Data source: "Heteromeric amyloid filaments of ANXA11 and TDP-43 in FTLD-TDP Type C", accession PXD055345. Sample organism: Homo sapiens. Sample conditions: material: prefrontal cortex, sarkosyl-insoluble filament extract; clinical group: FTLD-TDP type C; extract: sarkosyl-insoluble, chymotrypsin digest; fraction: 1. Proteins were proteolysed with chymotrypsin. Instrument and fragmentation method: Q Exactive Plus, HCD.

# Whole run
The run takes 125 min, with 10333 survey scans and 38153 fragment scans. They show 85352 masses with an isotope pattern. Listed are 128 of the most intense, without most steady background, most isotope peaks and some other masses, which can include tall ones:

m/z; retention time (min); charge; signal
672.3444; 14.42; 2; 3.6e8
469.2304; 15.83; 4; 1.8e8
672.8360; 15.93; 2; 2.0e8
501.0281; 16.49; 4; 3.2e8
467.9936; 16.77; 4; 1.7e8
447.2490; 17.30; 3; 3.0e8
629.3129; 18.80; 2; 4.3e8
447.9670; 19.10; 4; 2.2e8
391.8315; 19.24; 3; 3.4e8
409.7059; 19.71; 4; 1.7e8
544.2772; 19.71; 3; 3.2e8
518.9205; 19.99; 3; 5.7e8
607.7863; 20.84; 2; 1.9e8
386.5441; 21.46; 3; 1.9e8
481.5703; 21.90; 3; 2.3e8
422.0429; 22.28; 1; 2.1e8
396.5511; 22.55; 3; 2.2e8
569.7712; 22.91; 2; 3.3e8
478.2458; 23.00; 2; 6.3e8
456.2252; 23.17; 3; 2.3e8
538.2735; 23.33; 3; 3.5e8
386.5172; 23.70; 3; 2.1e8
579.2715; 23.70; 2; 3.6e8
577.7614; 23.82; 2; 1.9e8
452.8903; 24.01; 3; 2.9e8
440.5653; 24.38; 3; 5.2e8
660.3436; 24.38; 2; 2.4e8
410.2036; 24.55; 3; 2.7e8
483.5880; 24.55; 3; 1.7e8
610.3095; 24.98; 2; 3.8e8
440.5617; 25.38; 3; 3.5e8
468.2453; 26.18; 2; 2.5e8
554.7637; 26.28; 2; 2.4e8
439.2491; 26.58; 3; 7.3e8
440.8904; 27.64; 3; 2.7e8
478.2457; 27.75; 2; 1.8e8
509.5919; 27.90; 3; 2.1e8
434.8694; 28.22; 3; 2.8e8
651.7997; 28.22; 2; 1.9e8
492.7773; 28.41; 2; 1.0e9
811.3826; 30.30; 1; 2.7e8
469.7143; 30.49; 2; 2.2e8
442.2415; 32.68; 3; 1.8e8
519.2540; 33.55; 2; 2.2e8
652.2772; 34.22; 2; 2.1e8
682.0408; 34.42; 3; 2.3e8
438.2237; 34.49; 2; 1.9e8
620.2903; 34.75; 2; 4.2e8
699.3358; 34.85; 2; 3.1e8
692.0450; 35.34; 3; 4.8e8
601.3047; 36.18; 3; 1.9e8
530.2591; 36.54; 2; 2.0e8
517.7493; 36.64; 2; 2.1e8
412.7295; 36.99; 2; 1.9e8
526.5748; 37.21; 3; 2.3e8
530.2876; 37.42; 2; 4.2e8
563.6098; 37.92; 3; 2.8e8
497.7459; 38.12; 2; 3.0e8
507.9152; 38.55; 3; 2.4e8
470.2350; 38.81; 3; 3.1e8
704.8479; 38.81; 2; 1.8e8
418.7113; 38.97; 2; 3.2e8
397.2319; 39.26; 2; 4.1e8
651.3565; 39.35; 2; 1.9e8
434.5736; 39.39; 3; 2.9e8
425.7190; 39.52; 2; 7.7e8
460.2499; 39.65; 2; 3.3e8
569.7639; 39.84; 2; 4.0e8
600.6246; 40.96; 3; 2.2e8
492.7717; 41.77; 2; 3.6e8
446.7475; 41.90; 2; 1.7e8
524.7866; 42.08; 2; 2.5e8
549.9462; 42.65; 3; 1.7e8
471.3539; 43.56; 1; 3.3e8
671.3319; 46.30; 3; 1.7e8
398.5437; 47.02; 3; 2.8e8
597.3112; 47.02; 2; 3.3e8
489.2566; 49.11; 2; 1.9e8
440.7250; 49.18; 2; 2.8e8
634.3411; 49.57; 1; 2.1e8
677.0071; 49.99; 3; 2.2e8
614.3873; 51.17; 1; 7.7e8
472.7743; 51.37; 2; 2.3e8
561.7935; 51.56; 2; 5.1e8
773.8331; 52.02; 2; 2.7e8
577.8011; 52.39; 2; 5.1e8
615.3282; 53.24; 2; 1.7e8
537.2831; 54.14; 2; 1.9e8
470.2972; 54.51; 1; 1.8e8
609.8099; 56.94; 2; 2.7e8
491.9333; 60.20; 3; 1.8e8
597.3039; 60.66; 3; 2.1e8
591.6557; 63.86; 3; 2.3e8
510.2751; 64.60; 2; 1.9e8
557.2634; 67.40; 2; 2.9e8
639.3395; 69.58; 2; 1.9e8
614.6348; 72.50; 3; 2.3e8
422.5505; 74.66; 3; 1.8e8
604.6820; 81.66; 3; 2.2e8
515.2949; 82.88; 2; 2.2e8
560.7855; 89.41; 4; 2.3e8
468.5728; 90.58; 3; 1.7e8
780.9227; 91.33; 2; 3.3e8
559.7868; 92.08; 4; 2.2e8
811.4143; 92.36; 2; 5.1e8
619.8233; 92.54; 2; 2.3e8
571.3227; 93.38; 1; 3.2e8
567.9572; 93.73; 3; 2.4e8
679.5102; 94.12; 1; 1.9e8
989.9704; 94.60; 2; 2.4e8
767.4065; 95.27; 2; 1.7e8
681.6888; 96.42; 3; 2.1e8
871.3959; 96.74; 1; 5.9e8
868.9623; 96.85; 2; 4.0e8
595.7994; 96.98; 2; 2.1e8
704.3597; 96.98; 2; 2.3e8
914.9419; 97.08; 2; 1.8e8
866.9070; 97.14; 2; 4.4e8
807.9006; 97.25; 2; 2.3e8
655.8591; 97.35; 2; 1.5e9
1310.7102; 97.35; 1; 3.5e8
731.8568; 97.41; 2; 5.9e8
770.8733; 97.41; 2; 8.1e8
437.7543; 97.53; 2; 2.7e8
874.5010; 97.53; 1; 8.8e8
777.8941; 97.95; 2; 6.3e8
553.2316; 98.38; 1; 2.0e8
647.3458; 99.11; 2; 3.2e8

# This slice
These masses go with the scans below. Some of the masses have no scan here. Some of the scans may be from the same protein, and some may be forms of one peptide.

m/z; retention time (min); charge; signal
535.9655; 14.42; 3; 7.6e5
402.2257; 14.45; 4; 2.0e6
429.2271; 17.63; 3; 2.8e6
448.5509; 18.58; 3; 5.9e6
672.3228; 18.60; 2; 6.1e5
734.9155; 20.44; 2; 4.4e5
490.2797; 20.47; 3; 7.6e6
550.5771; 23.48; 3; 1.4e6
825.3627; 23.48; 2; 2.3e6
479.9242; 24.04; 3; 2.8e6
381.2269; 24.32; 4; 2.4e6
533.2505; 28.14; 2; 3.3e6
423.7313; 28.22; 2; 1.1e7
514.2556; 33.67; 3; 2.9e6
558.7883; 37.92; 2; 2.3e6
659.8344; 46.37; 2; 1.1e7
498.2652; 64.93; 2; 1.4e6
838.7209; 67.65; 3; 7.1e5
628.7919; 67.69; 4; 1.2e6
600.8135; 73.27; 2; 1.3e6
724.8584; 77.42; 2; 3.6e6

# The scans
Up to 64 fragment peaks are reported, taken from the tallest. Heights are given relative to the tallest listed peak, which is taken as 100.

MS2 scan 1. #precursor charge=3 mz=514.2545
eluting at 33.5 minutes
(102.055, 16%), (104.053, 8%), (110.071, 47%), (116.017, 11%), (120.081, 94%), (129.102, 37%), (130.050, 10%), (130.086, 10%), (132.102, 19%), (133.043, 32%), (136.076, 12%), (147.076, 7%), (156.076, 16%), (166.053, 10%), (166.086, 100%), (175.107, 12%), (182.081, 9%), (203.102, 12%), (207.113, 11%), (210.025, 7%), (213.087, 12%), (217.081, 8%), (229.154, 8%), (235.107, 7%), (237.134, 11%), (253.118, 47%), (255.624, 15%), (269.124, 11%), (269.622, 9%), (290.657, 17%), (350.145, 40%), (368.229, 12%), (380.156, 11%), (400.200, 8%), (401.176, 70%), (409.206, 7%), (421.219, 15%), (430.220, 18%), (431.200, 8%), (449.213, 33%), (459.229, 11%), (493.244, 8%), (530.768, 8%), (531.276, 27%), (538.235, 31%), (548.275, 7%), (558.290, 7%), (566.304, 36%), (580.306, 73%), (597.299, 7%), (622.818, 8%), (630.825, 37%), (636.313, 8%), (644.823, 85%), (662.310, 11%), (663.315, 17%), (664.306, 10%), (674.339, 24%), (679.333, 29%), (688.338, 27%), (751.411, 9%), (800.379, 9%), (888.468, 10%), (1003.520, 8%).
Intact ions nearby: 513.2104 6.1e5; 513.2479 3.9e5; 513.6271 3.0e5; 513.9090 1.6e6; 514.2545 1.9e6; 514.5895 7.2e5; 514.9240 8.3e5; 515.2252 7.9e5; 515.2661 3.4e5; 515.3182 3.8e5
Candidates, best first:
  REDHPARPTVESF, 0.99
Marked peaks: 166.086 = y1; 253.118 = y2; 679.333 = y6; 1003.520 = y9; 401.176 = b3; 538.235 = b4; 269.622 = b4^2; 530.768 = b9^2; 580.306 = b10^2; 644.823 = b11^2; 688.338 = b12^2; 235.107 = y2-H2O; 269.124 = b2-NH3; 636.313 = b11-NH3^2; 217.081 = internal-ES; 350.145 = internal-DHP; 102.055 = Imm-E; 110.071 = Imm-H; 120.081 = Imm-F

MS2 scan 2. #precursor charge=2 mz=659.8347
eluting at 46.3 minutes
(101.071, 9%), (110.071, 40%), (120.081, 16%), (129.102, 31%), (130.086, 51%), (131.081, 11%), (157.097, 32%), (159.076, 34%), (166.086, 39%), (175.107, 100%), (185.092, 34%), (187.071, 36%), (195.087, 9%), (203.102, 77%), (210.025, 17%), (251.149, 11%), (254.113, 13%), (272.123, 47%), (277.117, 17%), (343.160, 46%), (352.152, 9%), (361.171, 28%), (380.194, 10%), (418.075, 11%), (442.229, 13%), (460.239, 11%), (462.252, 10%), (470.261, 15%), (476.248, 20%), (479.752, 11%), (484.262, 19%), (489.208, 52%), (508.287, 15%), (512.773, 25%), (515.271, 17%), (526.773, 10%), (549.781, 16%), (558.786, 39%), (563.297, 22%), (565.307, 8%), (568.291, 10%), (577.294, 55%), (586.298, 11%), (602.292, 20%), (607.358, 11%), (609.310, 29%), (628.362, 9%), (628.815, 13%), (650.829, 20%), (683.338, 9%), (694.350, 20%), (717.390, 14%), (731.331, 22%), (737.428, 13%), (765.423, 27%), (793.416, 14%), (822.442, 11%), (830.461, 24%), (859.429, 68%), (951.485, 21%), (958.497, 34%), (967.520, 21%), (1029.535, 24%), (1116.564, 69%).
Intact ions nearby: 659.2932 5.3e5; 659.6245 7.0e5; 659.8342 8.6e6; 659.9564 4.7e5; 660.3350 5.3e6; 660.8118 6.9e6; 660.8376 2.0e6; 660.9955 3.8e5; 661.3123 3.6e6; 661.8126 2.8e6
Candidates, best first:
  TTSAVKELHGEF, 0.99
Marked peaks: 166.086 = y1; 352.152 = y3; 489.208 = y4; 602.292 = y5; 731.331 = y6; 859.429 = y7; 958.497 = y8; 479.752 = y8^2; 1029.535 = y9; 515.271 = y9^2; 1116.564 = y10; 558.786 = y10^2; 609.310 = y11^2; 203.102 = b2; 361.171 = b4; 460.239 = b5; 830.461 = b8; 967.520 = b9; 484.262 = b9^2; 512.773 = b10^2; 577.294 = b11^2; 277.117 = y2-H2O; 549.781 = y10-H2O^2; 185.092 = b2-H2O; 272.123 = b3-H2O; 343.160 = b4-H2O; 442.229 = b5-H2O; 568.291 = b11-H2O^2; 175.107 = a2; 650.829 = prec-H2O^2; 131.081 = internal-SA-CO; 159.076 = internal-SA; 187.071 = internal-GE; 195.087 = internal-HG; 251.149 = internal-LH; 380.194 = internal-ELH; 508.287 = internal-KELH; 110.071 = Imm-H; 120.081 = Imm-F

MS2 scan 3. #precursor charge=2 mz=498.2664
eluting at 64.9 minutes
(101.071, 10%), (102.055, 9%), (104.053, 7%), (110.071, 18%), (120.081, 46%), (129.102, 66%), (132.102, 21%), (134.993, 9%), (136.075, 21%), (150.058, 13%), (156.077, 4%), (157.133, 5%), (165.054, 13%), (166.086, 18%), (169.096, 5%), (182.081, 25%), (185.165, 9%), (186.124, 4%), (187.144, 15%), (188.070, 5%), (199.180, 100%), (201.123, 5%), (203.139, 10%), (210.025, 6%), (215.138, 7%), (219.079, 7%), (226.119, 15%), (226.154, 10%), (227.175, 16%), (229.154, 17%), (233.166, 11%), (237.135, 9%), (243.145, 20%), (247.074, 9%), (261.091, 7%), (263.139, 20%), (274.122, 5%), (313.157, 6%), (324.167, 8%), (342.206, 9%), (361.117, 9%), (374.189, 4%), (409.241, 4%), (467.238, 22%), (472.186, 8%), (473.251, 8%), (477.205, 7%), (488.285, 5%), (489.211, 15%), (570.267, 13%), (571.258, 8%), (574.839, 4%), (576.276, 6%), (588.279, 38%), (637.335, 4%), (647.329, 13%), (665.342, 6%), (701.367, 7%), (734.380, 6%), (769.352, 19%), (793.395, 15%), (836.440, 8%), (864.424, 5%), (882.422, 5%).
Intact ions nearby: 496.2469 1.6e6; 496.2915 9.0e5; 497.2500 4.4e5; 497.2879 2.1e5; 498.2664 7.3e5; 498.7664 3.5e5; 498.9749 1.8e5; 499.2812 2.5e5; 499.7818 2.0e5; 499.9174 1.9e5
Candidates, best first:
  LIDMNKVY, 0.99
Marked peaks: 182.081 = y1; 409.241 = y3; 769.352 = y6; 882.422 = y7; 227.175 = b2; 342.206 = b3; 473.251 = b4; 263.139 = y2-H2O; 864.424 = y7-H2O; 570.267 = b5-NH3; 199.180 = a2; 361.117 = internal-DMN; 489.211 = internal-DMNK; 104.053 = Imm-M; 136.075 = Imm-Y

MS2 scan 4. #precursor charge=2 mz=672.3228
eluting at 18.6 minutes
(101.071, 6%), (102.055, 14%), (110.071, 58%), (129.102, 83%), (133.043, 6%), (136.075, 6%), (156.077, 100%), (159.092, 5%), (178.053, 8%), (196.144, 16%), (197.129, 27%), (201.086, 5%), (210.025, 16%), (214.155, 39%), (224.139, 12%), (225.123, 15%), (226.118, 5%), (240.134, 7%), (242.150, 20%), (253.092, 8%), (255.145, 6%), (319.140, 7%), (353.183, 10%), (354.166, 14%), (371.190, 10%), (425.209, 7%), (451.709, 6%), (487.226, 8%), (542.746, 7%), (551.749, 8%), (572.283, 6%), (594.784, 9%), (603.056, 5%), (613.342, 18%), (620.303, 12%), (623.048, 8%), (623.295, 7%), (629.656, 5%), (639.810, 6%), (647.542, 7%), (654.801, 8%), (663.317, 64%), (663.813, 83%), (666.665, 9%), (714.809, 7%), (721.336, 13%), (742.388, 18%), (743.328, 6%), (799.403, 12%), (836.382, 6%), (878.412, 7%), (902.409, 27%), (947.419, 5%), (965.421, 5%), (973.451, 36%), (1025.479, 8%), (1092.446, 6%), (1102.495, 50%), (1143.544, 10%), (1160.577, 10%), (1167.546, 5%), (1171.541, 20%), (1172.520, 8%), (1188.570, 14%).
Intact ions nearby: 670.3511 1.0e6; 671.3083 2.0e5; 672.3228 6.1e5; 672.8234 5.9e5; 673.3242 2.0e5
Candidates, best first:
  QLEAC(cam)ETRTVH, 0.99
Marked peaks: 156.077 = y1; 255.145 = y2; 613.342 = y5; 742.388 = y6; 902.409 = y7; 451.709 = y7^2; 973.451 = y8; 487.226 = y8^2; 1102.495 = y9; 551.749 = y9^2; 242.150 = b2; 371.190 = b3; 1188.570 = b10; 594.784 = b10^2; 542.746 = y9-H2O^2; 224.139 = b2-H2O; 225.123 = b2-NH3; 353.183 = b3-H2O; 354.166 = b3-NH3; 425.209 = b4-NH3; 1171.541 = b10-NH3; 101.071 = a1; 214.155 = a2; 1160.577 = a10; 663.317 = prec-H2O^2; 663.813 = prec-NH3^2; 201.086 = internal-EA; 102.055 = Imm-E; 110.071 = Imm-H; 133.043 = Imm-C(cam)

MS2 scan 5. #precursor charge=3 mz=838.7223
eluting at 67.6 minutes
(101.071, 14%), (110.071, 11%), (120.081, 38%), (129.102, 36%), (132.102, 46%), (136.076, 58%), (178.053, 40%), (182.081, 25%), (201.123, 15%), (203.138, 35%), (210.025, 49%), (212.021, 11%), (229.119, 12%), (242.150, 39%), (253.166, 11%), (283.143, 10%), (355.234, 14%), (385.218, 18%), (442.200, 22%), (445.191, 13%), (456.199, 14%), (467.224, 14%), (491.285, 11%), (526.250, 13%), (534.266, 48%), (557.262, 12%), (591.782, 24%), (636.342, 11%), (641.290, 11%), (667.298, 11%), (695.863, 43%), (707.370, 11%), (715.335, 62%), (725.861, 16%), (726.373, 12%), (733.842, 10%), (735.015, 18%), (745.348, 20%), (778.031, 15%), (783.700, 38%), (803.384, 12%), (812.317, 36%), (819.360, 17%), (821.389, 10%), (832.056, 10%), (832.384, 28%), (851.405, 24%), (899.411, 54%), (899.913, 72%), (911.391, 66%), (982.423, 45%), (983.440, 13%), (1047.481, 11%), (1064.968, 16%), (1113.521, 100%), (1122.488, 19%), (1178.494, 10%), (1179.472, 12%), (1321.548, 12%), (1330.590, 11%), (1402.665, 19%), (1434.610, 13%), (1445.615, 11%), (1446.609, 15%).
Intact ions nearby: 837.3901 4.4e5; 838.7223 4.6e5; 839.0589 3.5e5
Candidates, best first:
  LRDSQDAGGFGPEDRLMAEREY selected as M+2, 0.90
Marked peaks: 182.081 = y1; 467.224 = y3; 667.298 = y5; 534.266 = y8^2; 591.782 = y9^2; 899.411 = y16^2; 385.218 = b3; 715.335 = b6; 1047.481 = b10; 1330.590 = b13; 1445.615 = b14; 253.166 = b2-NH3; 442.200 = b9-NH3^2; 832.056 = prec-H2O^3; 832.384 = prec-NH3^3; 101.071 = Imm-Q; 120.081 = Imm-F; 136.076 = Imm-Y; 899.913 = y16^2 iso1; 1446.609 = b14 iso1

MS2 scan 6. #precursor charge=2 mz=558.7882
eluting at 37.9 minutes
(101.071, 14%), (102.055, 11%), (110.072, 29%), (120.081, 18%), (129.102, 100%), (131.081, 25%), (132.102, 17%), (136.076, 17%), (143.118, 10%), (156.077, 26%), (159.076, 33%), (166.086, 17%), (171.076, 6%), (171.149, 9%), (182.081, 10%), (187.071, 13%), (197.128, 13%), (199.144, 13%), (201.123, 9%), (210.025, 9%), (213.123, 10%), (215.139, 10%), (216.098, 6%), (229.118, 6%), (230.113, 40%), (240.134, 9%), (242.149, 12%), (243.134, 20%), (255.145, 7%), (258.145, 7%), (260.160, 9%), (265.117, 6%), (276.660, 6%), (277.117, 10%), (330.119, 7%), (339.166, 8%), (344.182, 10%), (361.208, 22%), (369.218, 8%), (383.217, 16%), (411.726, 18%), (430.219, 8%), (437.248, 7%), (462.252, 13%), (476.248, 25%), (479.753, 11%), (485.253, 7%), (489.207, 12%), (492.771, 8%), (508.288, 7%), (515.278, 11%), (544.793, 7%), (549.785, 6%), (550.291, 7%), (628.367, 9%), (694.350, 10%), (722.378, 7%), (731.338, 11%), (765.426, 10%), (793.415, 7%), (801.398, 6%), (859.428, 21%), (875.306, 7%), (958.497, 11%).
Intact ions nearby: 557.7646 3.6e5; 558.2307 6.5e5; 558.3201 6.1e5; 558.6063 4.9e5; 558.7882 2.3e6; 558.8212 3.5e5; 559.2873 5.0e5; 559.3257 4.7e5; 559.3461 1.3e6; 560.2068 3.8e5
Compared with scan 2, this peptide measures about 202.09 Da lighter. The peaks in common include scan 2's y1, y4, y6, y7, y8 and y8^2. Moved by the same mass, divided by the ion's charge: that scan's b4 to 159.076 (b2 here), b5 to 258.145 (b3 here), b8 to 628.367 (b6 here), b9 to 765.426 (b7 here), b9^2 to 383.217 (b7^2 here).
Candidates, best first:
  SAVKELHGEF, 0.99
Marked peaks: 166.086 = y1; 489.207 = y4; 731.338 = y6; 859.428 = y7; 430.219 = y7^2; 958.497 = y8; 479.753 = y8^2; 159.076 = b2; 258.145 = b3; 515.278 = b5; 628.367 = b6; 765.426 = b7; 383.217 = b7^2; 411.726 = b8^2; 476.248 = b9^2; 277.117 = y2-H2O; 240.134 = b3-H2O; 131.081 = a2; 549.785 = prec-H2O^2; 508.288 = internal-KELH; 102.055 = Imm-E; 110.072 = Imm-H; 120.081 = Imm-F; 550.291 = prec-H2O^2 iso1

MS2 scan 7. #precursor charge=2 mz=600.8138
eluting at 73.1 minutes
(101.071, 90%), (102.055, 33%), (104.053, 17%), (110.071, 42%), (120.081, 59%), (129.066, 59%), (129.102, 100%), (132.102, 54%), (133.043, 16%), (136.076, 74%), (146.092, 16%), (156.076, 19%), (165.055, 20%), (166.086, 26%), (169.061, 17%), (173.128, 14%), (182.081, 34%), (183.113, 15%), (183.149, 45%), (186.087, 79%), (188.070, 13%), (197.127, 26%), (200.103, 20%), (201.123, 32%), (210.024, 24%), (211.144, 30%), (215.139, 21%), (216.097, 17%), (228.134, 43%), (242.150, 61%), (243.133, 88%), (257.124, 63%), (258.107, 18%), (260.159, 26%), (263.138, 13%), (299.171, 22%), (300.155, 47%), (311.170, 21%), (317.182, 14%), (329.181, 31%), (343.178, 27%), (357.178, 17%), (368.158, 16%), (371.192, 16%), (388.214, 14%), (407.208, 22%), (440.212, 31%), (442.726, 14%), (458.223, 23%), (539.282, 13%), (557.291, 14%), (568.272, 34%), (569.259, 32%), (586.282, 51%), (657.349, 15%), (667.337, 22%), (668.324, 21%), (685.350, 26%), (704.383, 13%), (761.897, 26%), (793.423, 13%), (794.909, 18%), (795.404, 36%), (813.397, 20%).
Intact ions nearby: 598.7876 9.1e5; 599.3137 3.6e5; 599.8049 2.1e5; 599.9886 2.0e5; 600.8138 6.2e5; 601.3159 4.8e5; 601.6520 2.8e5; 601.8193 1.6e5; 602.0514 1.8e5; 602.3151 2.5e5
Candidates, best first:
  QSLEGAVQAGQL, 0.99
Marked peaks: 132.102 = y1; 260.159 = y2; 317.182 = y3; 388.214 = y4; 216.097 = b2; 329.181 = b3; 458.223 = b4; 586.282 = b6; 685.350 = b7; 242.150 = y2-H2O; 243.133 = y2-NH3; 299.171 = y3-H2O; 300.155 = y3-NH3; 371.192 = y4-NH3; 311.170 = b3-H2O; 440.212 = b4-H2O; 568.272 = b6-H2O; 569.259 = b6-NH3; 667.337 = b7-H2O; 668.324 = b7-NH3; 795.404 = b8-H2O; 101.071 = a1; 228.134 = internal-GAV; 257.124 = internal-QAG; 258.107 = internal-EGA; 357.178 = internal-EGAV; 102.055 = Imm-E

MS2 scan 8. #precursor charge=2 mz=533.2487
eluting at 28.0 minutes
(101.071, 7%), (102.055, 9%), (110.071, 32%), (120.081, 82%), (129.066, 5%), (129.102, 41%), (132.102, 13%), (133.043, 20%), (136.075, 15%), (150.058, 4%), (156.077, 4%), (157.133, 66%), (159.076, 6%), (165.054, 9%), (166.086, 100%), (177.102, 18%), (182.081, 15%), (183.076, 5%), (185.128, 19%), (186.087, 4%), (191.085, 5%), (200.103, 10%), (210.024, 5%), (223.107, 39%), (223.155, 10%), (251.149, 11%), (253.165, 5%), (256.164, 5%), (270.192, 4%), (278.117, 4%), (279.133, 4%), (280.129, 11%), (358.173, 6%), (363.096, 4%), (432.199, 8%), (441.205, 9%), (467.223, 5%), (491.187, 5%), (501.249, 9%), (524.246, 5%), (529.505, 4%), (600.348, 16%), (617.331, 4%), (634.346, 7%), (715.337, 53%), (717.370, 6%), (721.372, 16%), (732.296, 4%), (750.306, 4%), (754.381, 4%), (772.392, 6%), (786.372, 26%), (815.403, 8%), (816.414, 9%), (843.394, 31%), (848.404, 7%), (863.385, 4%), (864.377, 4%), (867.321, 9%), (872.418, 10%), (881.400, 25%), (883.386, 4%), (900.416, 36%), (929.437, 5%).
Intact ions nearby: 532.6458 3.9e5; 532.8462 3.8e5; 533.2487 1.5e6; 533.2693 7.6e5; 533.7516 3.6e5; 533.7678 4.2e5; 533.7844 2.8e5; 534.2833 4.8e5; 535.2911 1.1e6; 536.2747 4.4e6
Candidates, best first:
  LRDSQDAGGF, 0.90
Marked peaks: 166.086 = y1; 223.107 = y2; 280.129 = y3; 270.192 = b2; 715.337 = b6; 358.173 = b6^2; 786.372 = b7; 843.394 = b8; 900.416 = b9; 253.165 = b2-NH3; 883.386 = b9-NH3; 815.403 = a8; 872.418 = a9; 524.246 = prec-H2O^2; 129.066 = internal-AG; 186.087 = internal-AGG; 101.071 = Imm-Q; 120.081 = Imm-F

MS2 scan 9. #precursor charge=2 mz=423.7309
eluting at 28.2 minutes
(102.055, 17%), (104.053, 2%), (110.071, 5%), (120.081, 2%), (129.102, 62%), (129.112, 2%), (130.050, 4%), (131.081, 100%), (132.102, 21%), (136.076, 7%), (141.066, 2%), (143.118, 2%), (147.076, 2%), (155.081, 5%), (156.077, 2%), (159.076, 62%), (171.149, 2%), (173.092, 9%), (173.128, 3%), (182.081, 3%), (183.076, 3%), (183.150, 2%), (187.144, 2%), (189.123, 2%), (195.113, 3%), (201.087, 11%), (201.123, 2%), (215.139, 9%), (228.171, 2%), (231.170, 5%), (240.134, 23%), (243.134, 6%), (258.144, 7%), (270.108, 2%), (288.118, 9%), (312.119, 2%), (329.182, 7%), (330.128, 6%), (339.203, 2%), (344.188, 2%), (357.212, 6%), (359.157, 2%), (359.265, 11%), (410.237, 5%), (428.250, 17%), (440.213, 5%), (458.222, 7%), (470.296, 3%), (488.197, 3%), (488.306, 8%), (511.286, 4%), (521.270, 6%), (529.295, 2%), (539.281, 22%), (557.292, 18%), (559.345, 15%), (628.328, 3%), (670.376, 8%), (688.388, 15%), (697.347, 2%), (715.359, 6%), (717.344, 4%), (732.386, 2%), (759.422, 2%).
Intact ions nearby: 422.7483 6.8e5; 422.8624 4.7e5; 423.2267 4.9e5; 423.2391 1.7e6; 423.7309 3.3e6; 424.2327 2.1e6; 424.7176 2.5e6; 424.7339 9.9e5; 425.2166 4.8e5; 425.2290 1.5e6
Candidates, best first:
  SAEAEKVL, 0.99
Marked peaks: 132.102 = y1; 231.170 = y2; 359.265 = y3; 488.306 = y4; 559.345 = y5; 688.388 = y6; 759.422 = y7; 159.076 = b2; 288.118 = b3; 359.157 = b4; 488.197 = b5; 715.359 = b7; 470.296 = y4-H2O; 670.376 = y6-H2O; 141.066 = b2-H2O; 270.108 = b3-H2O; 697.347 = b7-H2O; 131.081 = a2; 173.092 = internal-AE-CO; 183.076 = internal-AE-H2O; 201.087 = internal-AE; 228.171 = internal-KV; 240.134 = internal-EK-H2O; 258.144 = internal-EK; 312.119 = internal-EAE-H2O; 329.182 = internal-AEK; 330.128 = internal-EAE; 339.203 = internal-EKV-H2O; 357.212 = internal-EKV; 428.250 = internal-AEKV; 458.222 = internal-EAEK; 102.055 = Imm-E

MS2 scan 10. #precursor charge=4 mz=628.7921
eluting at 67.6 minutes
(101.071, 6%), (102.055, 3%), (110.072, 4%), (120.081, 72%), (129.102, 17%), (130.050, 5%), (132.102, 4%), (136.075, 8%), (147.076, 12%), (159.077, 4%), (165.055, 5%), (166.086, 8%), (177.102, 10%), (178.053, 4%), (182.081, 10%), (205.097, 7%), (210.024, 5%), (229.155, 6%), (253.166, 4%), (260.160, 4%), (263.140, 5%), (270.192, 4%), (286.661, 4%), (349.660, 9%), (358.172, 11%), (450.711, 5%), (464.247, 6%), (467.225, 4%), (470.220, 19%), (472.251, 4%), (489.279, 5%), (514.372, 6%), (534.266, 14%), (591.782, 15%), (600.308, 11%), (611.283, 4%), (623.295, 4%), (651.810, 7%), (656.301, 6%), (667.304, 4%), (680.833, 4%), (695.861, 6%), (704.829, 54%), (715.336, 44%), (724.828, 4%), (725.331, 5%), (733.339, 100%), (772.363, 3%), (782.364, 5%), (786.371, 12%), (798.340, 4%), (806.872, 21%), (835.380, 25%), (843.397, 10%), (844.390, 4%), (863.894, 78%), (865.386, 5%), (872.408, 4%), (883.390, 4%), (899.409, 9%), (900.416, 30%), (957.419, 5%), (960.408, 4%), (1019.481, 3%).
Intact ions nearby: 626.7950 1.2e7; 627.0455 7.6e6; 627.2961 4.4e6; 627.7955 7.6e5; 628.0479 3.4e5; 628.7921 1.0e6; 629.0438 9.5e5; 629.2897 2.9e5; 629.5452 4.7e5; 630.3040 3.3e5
Relative to scan 8, this peptide measures about 1446.66 Da heavier. Recurring here: that scan's b2, b6, b6^2, b7, b8 and b9.
Candidates, best first:
  LRDSQDAGGFGPEDRLMAEREY, 0.99
Marked peaks: 182.081 = y1; 467.225 = y3; 667.304 = y5; 798.340 = y6; 534.266 = y8^2; 591.782 = y9^2; 656.301 = y10^2; 704.829 = y11^2; 470.220 = y11^3; 733.339 = y12^2; 806.872 = y13^2; 835.380 = y14^2; 863.894 = y15^2; 899.409 = y16^2; 270.192 = b2; 472.251 = b4; 600.308 = b5; 715.336 = b6; 358.172 = b6^2; 786.371 = b7; 843.397 = b8; 900.416 = b9; 450.711 = b9^2; 724.828 = y12-NH3^2; 253.166 = b2-NH3; 349.660 = b6-NH3^2; 883.390 = b9-NH3; 177.102 = internal-GF-CO; 205.097 = internal-GF; 101.071 = Imm-Q; 102.055 = Imm-E; 120.081 = Imm-F; 136.075 = Imm-Y; 725.331 = y12-NH3^2 iso1

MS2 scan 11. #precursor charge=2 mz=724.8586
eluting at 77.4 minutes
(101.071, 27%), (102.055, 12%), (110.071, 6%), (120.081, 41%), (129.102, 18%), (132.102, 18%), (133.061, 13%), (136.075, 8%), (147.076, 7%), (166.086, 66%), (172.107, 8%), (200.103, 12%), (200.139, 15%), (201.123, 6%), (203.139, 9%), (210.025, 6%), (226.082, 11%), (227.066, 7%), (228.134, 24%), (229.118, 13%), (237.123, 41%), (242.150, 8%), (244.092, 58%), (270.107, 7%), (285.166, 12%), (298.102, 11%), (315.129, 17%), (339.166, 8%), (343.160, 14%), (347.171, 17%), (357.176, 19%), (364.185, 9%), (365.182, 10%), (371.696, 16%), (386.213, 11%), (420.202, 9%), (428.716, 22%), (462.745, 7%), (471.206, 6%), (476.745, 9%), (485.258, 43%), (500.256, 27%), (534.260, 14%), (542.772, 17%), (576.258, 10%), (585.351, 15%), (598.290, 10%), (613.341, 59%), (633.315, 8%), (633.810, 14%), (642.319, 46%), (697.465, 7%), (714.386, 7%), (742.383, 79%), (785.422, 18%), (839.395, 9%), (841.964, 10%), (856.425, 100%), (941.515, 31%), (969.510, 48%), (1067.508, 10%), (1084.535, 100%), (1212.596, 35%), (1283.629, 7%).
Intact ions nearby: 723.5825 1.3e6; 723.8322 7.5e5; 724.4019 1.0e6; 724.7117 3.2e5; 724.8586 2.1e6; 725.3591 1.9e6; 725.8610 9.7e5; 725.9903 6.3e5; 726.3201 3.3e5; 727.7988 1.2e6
Candidates, best first:
  RQTNLENLDQAF, 0.99
Marked peaks: 166.086 = y1; 237.123 = y2; 365.182 = y3; 285.166 = b2; 386.213 = b3; 500.256 = b4; 613.341 = b5; 742.383 = b6; 371.696 = b6^2; 856.425 = b7; 428.716 = b7^2; 969.510 = b8; 485.258 = b8^2; 1084.535 = b9; 542.772 = b9^2; 1212.596 = b10; 1283.629 = b11; 642.319 = b11^2; 347.171 = y3-H2O; 839.395 = b7-NH3; 420.202 = b7-NH3^2; 476.745 = b8-NH3^2; 1067.508 = b9-NH3; 534.260 = b9-NH3^2; 598.290 = b10-NH3^2; 633.315 = b11-H2O^2; 633.810 = b11-NH3^2; 714.386 = a6; 941.515 = a8; 172.107 = internal-QA-CO; 200.103 = internal-QA; 200.139 = internal-NL-CO; 201.123 = internal-LD-CO; 226.082 = internal-EN-H2O; 228.134 = internal-NL; 229.118 = internal-LD; 244.092 = internal-EN; 315.129 = internal-DQA; 339.166 = internal-NLE-H2O; 343.160 = internal-NLD; 357.176 = internal-NLE; 101.071 = Imm-Q; 102.055 = Imm-E; 120.081 = Imm-F

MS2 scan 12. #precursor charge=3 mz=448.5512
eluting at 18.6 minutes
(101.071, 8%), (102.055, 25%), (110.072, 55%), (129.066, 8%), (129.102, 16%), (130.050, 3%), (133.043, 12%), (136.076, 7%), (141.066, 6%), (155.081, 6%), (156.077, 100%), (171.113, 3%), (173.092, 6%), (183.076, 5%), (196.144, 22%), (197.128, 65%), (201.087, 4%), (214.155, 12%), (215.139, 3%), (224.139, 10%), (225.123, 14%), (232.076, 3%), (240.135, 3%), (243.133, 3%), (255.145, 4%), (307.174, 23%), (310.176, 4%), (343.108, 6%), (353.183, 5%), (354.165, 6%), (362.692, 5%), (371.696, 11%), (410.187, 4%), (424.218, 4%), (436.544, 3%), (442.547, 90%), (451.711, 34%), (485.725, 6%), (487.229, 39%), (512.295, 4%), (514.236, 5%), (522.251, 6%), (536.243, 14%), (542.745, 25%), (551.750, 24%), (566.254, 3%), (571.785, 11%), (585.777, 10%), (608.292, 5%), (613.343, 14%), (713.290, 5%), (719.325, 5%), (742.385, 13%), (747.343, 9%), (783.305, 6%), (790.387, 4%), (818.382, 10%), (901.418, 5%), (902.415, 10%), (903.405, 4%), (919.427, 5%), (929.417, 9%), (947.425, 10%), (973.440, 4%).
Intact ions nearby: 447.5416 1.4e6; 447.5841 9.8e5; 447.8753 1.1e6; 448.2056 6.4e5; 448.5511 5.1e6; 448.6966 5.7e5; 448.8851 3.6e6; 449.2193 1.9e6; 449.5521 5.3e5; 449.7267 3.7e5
The same neutral mass as scan 4, in a different charge state and at about the same time. Shared peaks include that scan's y1, y2, y5, y6, y7, y7^2, y8^2 and y9^2.
Candidates, best first:
  QLEAC(cam)ETRTVH, 0.99
Marked peaks: 156.077 = y1; 255.145 = y2; 512.295 = y4; 613.343 = y5; 307.174 = y5^2; 742.385 = y6; 371.696 = y6^2; 902.415 = y7; 451.711 = y7^2; 487.229 = y8^2; 551.750 = y9^2; 608.292 = y10^2; 362.692 = y6-H2O^2; 542.745 = y9-H2O^2; 224.139 = b2-H2O; 225.123 = b2-NH3; 353.183 = b3-H2O; 354.165 = b3-NH3; 424.218 = b4-H2O; 713.290 = b6-H2O; 485.725 = b8-H2O^2; 536.243 = b9-H2O^2; 585.777 = b10-H2O^2; 101.071 = a1; 214.155 = a2; 442.547 = prec-H2O^3; 173.092 = internal-EA-CO; 183.076 = internal-EA-H2O; 201.087 = internal-EA; 215.139 = internal-LE-CO; 232.076 = internal-AC(cam); 243.133 = internal-LE; 102.055 = Imm-E; 110.072 = Imm-H; 133.043 = Imm-C(cam)

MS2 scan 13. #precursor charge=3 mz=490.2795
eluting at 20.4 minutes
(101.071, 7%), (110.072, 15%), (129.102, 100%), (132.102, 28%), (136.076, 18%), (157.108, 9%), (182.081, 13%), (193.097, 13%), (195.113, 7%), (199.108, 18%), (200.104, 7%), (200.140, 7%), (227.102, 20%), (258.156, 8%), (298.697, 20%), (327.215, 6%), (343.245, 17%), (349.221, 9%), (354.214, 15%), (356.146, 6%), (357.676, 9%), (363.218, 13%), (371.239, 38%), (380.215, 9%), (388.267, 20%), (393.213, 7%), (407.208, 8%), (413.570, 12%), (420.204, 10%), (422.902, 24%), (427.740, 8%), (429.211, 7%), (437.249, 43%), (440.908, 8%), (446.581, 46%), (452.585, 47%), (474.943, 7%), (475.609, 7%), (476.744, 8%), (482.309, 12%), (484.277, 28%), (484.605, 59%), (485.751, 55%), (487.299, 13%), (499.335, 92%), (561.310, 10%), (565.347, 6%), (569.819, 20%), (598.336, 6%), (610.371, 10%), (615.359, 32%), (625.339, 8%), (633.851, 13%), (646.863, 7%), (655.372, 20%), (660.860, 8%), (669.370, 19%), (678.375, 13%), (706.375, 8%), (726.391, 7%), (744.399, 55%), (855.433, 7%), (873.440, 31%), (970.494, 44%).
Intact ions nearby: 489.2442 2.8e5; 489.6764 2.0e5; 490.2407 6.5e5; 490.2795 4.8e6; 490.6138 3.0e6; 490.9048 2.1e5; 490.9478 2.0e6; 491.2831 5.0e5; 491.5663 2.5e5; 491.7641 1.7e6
Candidates, best first:
  RTLKPEEQRQAL, 0.99
Marked peaks: 132.102 = y1; 487.299 = y4; 615.359 = y5; 744.399 = y6; 873.440 = y7; 970.494 = y8; 485.751 = y8^2; 258.156 = b2; 371.239 = b3; 499.335 = b4; 298.697 = b5^2; 363.218 = b6^2; 427.740 = b7^2; 569.819 = b9^2; 633.851 = b10^2; 669.370 = b11^2; 598.336 = y5-NH3; 726.391 = y6-H2O; 855.433 = y7-H2O; 476.744 = y8-H2O^2; 354.214 = b3-NH3; 482.309 = b4-NH3; 561.310 = b9-NH3^2; 625.339 = b10-NH3^2; 660.860 = b11-NH3^2; 343.245 = a3; 484.277 = prec-H2O^3; 484.605 = prec-NH3^3; 199.108 = internal-PE-CO; 200.104 = internal-QA; 227.102 = internal-PE; 356.146 = internal-PEE; 101.071 = Imm-Q

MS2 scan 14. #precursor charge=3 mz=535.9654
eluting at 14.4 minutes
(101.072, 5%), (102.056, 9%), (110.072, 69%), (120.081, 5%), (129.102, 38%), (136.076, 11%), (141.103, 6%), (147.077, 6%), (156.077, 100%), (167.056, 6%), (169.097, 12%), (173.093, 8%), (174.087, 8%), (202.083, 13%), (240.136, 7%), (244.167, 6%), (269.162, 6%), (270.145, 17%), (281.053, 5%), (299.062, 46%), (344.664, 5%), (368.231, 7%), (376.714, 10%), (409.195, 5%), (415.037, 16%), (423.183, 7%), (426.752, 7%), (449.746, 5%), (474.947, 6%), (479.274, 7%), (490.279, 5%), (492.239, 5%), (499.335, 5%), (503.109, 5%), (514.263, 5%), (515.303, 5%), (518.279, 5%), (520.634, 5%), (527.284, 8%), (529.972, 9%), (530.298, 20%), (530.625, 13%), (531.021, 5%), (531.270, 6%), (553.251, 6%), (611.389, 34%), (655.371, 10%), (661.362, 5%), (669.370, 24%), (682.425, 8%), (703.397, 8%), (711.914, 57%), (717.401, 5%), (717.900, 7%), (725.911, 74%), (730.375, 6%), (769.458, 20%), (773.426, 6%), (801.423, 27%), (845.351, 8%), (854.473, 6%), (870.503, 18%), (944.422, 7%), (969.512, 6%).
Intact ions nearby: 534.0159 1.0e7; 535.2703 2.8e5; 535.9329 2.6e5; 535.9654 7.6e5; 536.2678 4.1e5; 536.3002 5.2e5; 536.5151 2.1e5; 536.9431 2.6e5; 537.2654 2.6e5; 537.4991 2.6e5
Compared with scan 13, the neutral mass is about 137.06 Da heavier. Shared peaks include scan 13's b4 and b11^2. Moved by the same mass: scan 13's y1 to 269.162 (y2 here).
Candidates, best first:
  RTLKPEEQRQALH, 0.85
Marked peaks: 156.077 = y1; 269.162 = y2; 376.714 = y6^2; 499.335 = b4; 854.473 = b7; 669.370 = b11^2; 725.911 = b12^2; 717.401 = b12-NH3^2; 101.072 = Imm-Q; 102.056 = Imm-E; 110.072 = Imm-H; 717.900 = b12-NH3^2 iso1

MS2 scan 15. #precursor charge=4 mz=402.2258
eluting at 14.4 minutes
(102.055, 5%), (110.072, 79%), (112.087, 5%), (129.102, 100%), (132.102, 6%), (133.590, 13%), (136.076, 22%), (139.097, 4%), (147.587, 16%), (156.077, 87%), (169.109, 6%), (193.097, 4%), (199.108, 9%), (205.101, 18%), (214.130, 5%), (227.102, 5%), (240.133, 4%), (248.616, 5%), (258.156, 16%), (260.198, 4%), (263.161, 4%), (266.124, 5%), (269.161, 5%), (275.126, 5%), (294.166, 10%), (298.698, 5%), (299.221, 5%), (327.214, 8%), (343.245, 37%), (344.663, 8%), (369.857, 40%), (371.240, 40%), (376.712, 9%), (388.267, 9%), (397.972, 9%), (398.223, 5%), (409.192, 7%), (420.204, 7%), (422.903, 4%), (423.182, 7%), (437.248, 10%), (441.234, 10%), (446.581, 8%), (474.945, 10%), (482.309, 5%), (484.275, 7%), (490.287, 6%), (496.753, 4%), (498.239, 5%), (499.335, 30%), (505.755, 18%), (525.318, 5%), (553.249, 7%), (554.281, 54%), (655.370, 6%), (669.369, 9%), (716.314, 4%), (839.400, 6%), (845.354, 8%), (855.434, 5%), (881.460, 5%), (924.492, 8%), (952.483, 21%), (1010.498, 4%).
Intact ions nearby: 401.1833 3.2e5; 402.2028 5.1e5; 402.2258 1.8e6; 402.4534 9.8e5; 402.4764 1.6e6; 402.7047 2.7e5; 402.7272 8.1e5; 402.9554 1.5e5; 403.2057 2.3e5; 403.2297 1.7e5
The same neutral mass as scan 14, at another charge and at about the same time. Shared peaks include scan 14's b4, b11^2, y1, y2 and y6^2.
Candidates, best first:
  RTLKPEEQRQALH, 0.99
Marked peaks: 156.077 = y1; 269.161 = y2; 376.712 = y6^2; 881.460 = y7; 441.234 = y7^2; 1010.498 = y8; 505.755 = y8^2; 554.281 = y9^2; 369.857 = y9^3; 258.156 = b2; 371.240 = b3; 499.335 = b4; 298.698 = b5^2; 422.903 = b10^3; 669.369 = b11^2; 446.581 = b11^3; 484.275 = b12^3; 496.753 = y8-H2O^2; 482.309 = b4-NH3; 343.245 = a3; 397.972 = prec-NH3^4; 199.108 = internal-PE-CO; 227.102 = internal-PE; 102.055 = Imm-E; 110.072 = Imm-H; 112.087 = Imm-R-NH3; 398.223 = prec-NH3^4 iso1

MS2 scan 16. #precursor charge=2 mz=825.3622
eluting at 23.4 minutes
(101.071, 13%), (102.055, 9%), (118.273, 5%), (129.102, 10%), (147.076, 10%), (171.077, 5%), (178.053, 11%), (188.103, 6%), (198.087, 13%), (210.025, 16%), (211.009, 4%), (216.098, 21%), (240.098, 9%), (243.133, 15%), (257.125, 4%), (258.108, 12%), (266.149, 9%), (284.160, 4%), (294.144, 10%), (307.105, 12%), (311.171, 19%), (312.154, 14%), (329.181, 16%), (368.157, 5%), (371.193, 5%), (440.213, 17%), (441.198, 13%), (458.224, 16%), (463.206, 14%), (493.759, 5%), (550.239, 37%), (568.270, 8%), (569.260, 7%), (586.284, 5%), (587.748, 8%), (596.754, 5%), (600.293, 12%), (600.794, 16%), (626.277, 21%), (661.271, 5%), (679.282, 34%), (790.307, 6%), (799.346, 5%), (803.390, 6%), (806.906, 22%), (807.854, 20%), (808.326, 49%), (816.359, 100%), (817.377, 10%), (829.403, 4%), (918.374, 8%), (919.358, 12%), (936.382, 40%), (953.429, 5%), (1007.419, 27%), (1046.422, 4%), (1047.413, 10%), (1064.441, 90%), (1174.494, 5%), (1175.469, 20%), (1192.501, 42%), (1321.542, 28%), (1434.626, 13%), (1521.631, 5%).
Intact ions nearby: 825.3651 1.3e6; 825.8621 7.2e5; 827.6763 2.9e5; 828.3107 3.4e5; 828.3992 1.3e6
Candidates, best first:
  QSLEQGAQEESRC(cam)Q, 0.99
Marked peaks: 147.076 = y1; 307.105 = y2; 463.206 = y3; 550.239 = y4; 679.282 = y5; 808.326 = y6; 936.382 = y7; 1007.419 = y8; 1064.441 = y9; 1192.501 = y10; 596.754 = y10^2; 1321.542 = y11; 661.271 = y11^2; 1434.626 = y12; 216.098 = b2; 329.181 = b3; 458.224 = b4; 586.284 = b5; 790.307 = y6-H2O; 918.374 = y7-H2O; 919.358 = y7-NH3; 1046.422 = y9-H2O; 1047.413 = y9-NH3; 1174.494 = y10-H2O; 1175.469 = y10-NH3; 587.748 = y10-H2O^2; 198.087 = b2-H2O; 311.171 = b3-H2O; 312.154 = b3-NH3; 440.213 = b4-H2O; 441.198 = b4-NH3; 568.270 = b5-H2O; 569.260 = b5-NH3; 626.277 = b6-NH3; 953.429 = b9-H2O; 101.071 = a1; 188.103 = a2; 816.359 = prec-H2O^2; 240.098 = internal-EQ-H2O; 243.133 = internal-LE; 257.125 = internal-QGA; 258.108 = internal-EQ; 371.193 = internal-LEQ; 102.055 = Imm-E

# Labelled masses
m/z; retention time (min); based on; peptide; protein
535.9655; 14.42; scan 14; RTLKPEEQRQALH; PLEC
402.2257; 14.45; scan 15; RTLKPEEQRQALH; PLEC
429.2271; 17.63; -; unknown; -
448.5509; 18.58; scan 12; QLEAC(cam)ETRTVH; PLEC
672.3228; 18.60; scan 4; QLEAC(cam)ETRTVH; PLEC
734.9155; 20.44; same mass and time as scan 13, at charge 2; RTLKPEEQRQAL; PLEC
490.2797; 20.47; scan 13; RTLKPEEQRQAL; PLEC
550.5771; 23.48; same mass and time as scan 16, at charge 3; QSLEQGAQEESRC(cam)Q; PLEC
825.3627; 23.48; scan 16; QSLEQGAQEESRC(cam)Q; PLEC
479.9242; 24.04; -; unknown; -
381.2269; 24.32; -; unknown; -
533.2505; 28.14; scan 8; LRDSQDAGGF; PLEC
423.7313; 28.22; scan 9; SAEAEKVL; PLEC
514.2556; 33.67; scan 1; REDHPARPTVESF; PLEC
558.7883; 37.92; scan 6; SAVKELHGEF; GPM6B
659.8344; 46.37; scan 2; TTSAVKELHGEF; GPM6B
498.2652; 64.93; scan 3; LIDMNKVY; PLEC
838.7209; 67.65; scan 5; LRDSQDAGGFGPEDRLMAEREY selected as M+2; PLEC
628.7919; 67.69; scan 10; LRDSQDAGGFGPEDRLMAEREY; PLEC
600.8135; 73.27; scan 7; QSLEGAVQAGQL; PLEC
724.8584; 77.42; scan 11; RQTNLENLDQAF; PLEC

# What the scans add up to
- Scans 1, 3, 4, 5, 7, 8, 9, 10, 11, 12, 13, 14, 15 and 16: 11 peptides of Plectin (PLEC, Q15149). These scans cover residues 341-360, 481-492, 821-833, 1052-1064, 1074-1095, 1107-1120, 1132-1142 and 1181-1188 of its 4684 residues.
- Scans 2 and 6: 2 peptides of Neuronal membrane glycoprotein M6-b (GPM6B, Q13491). These scans cover residues 112-123 of its 265 residues.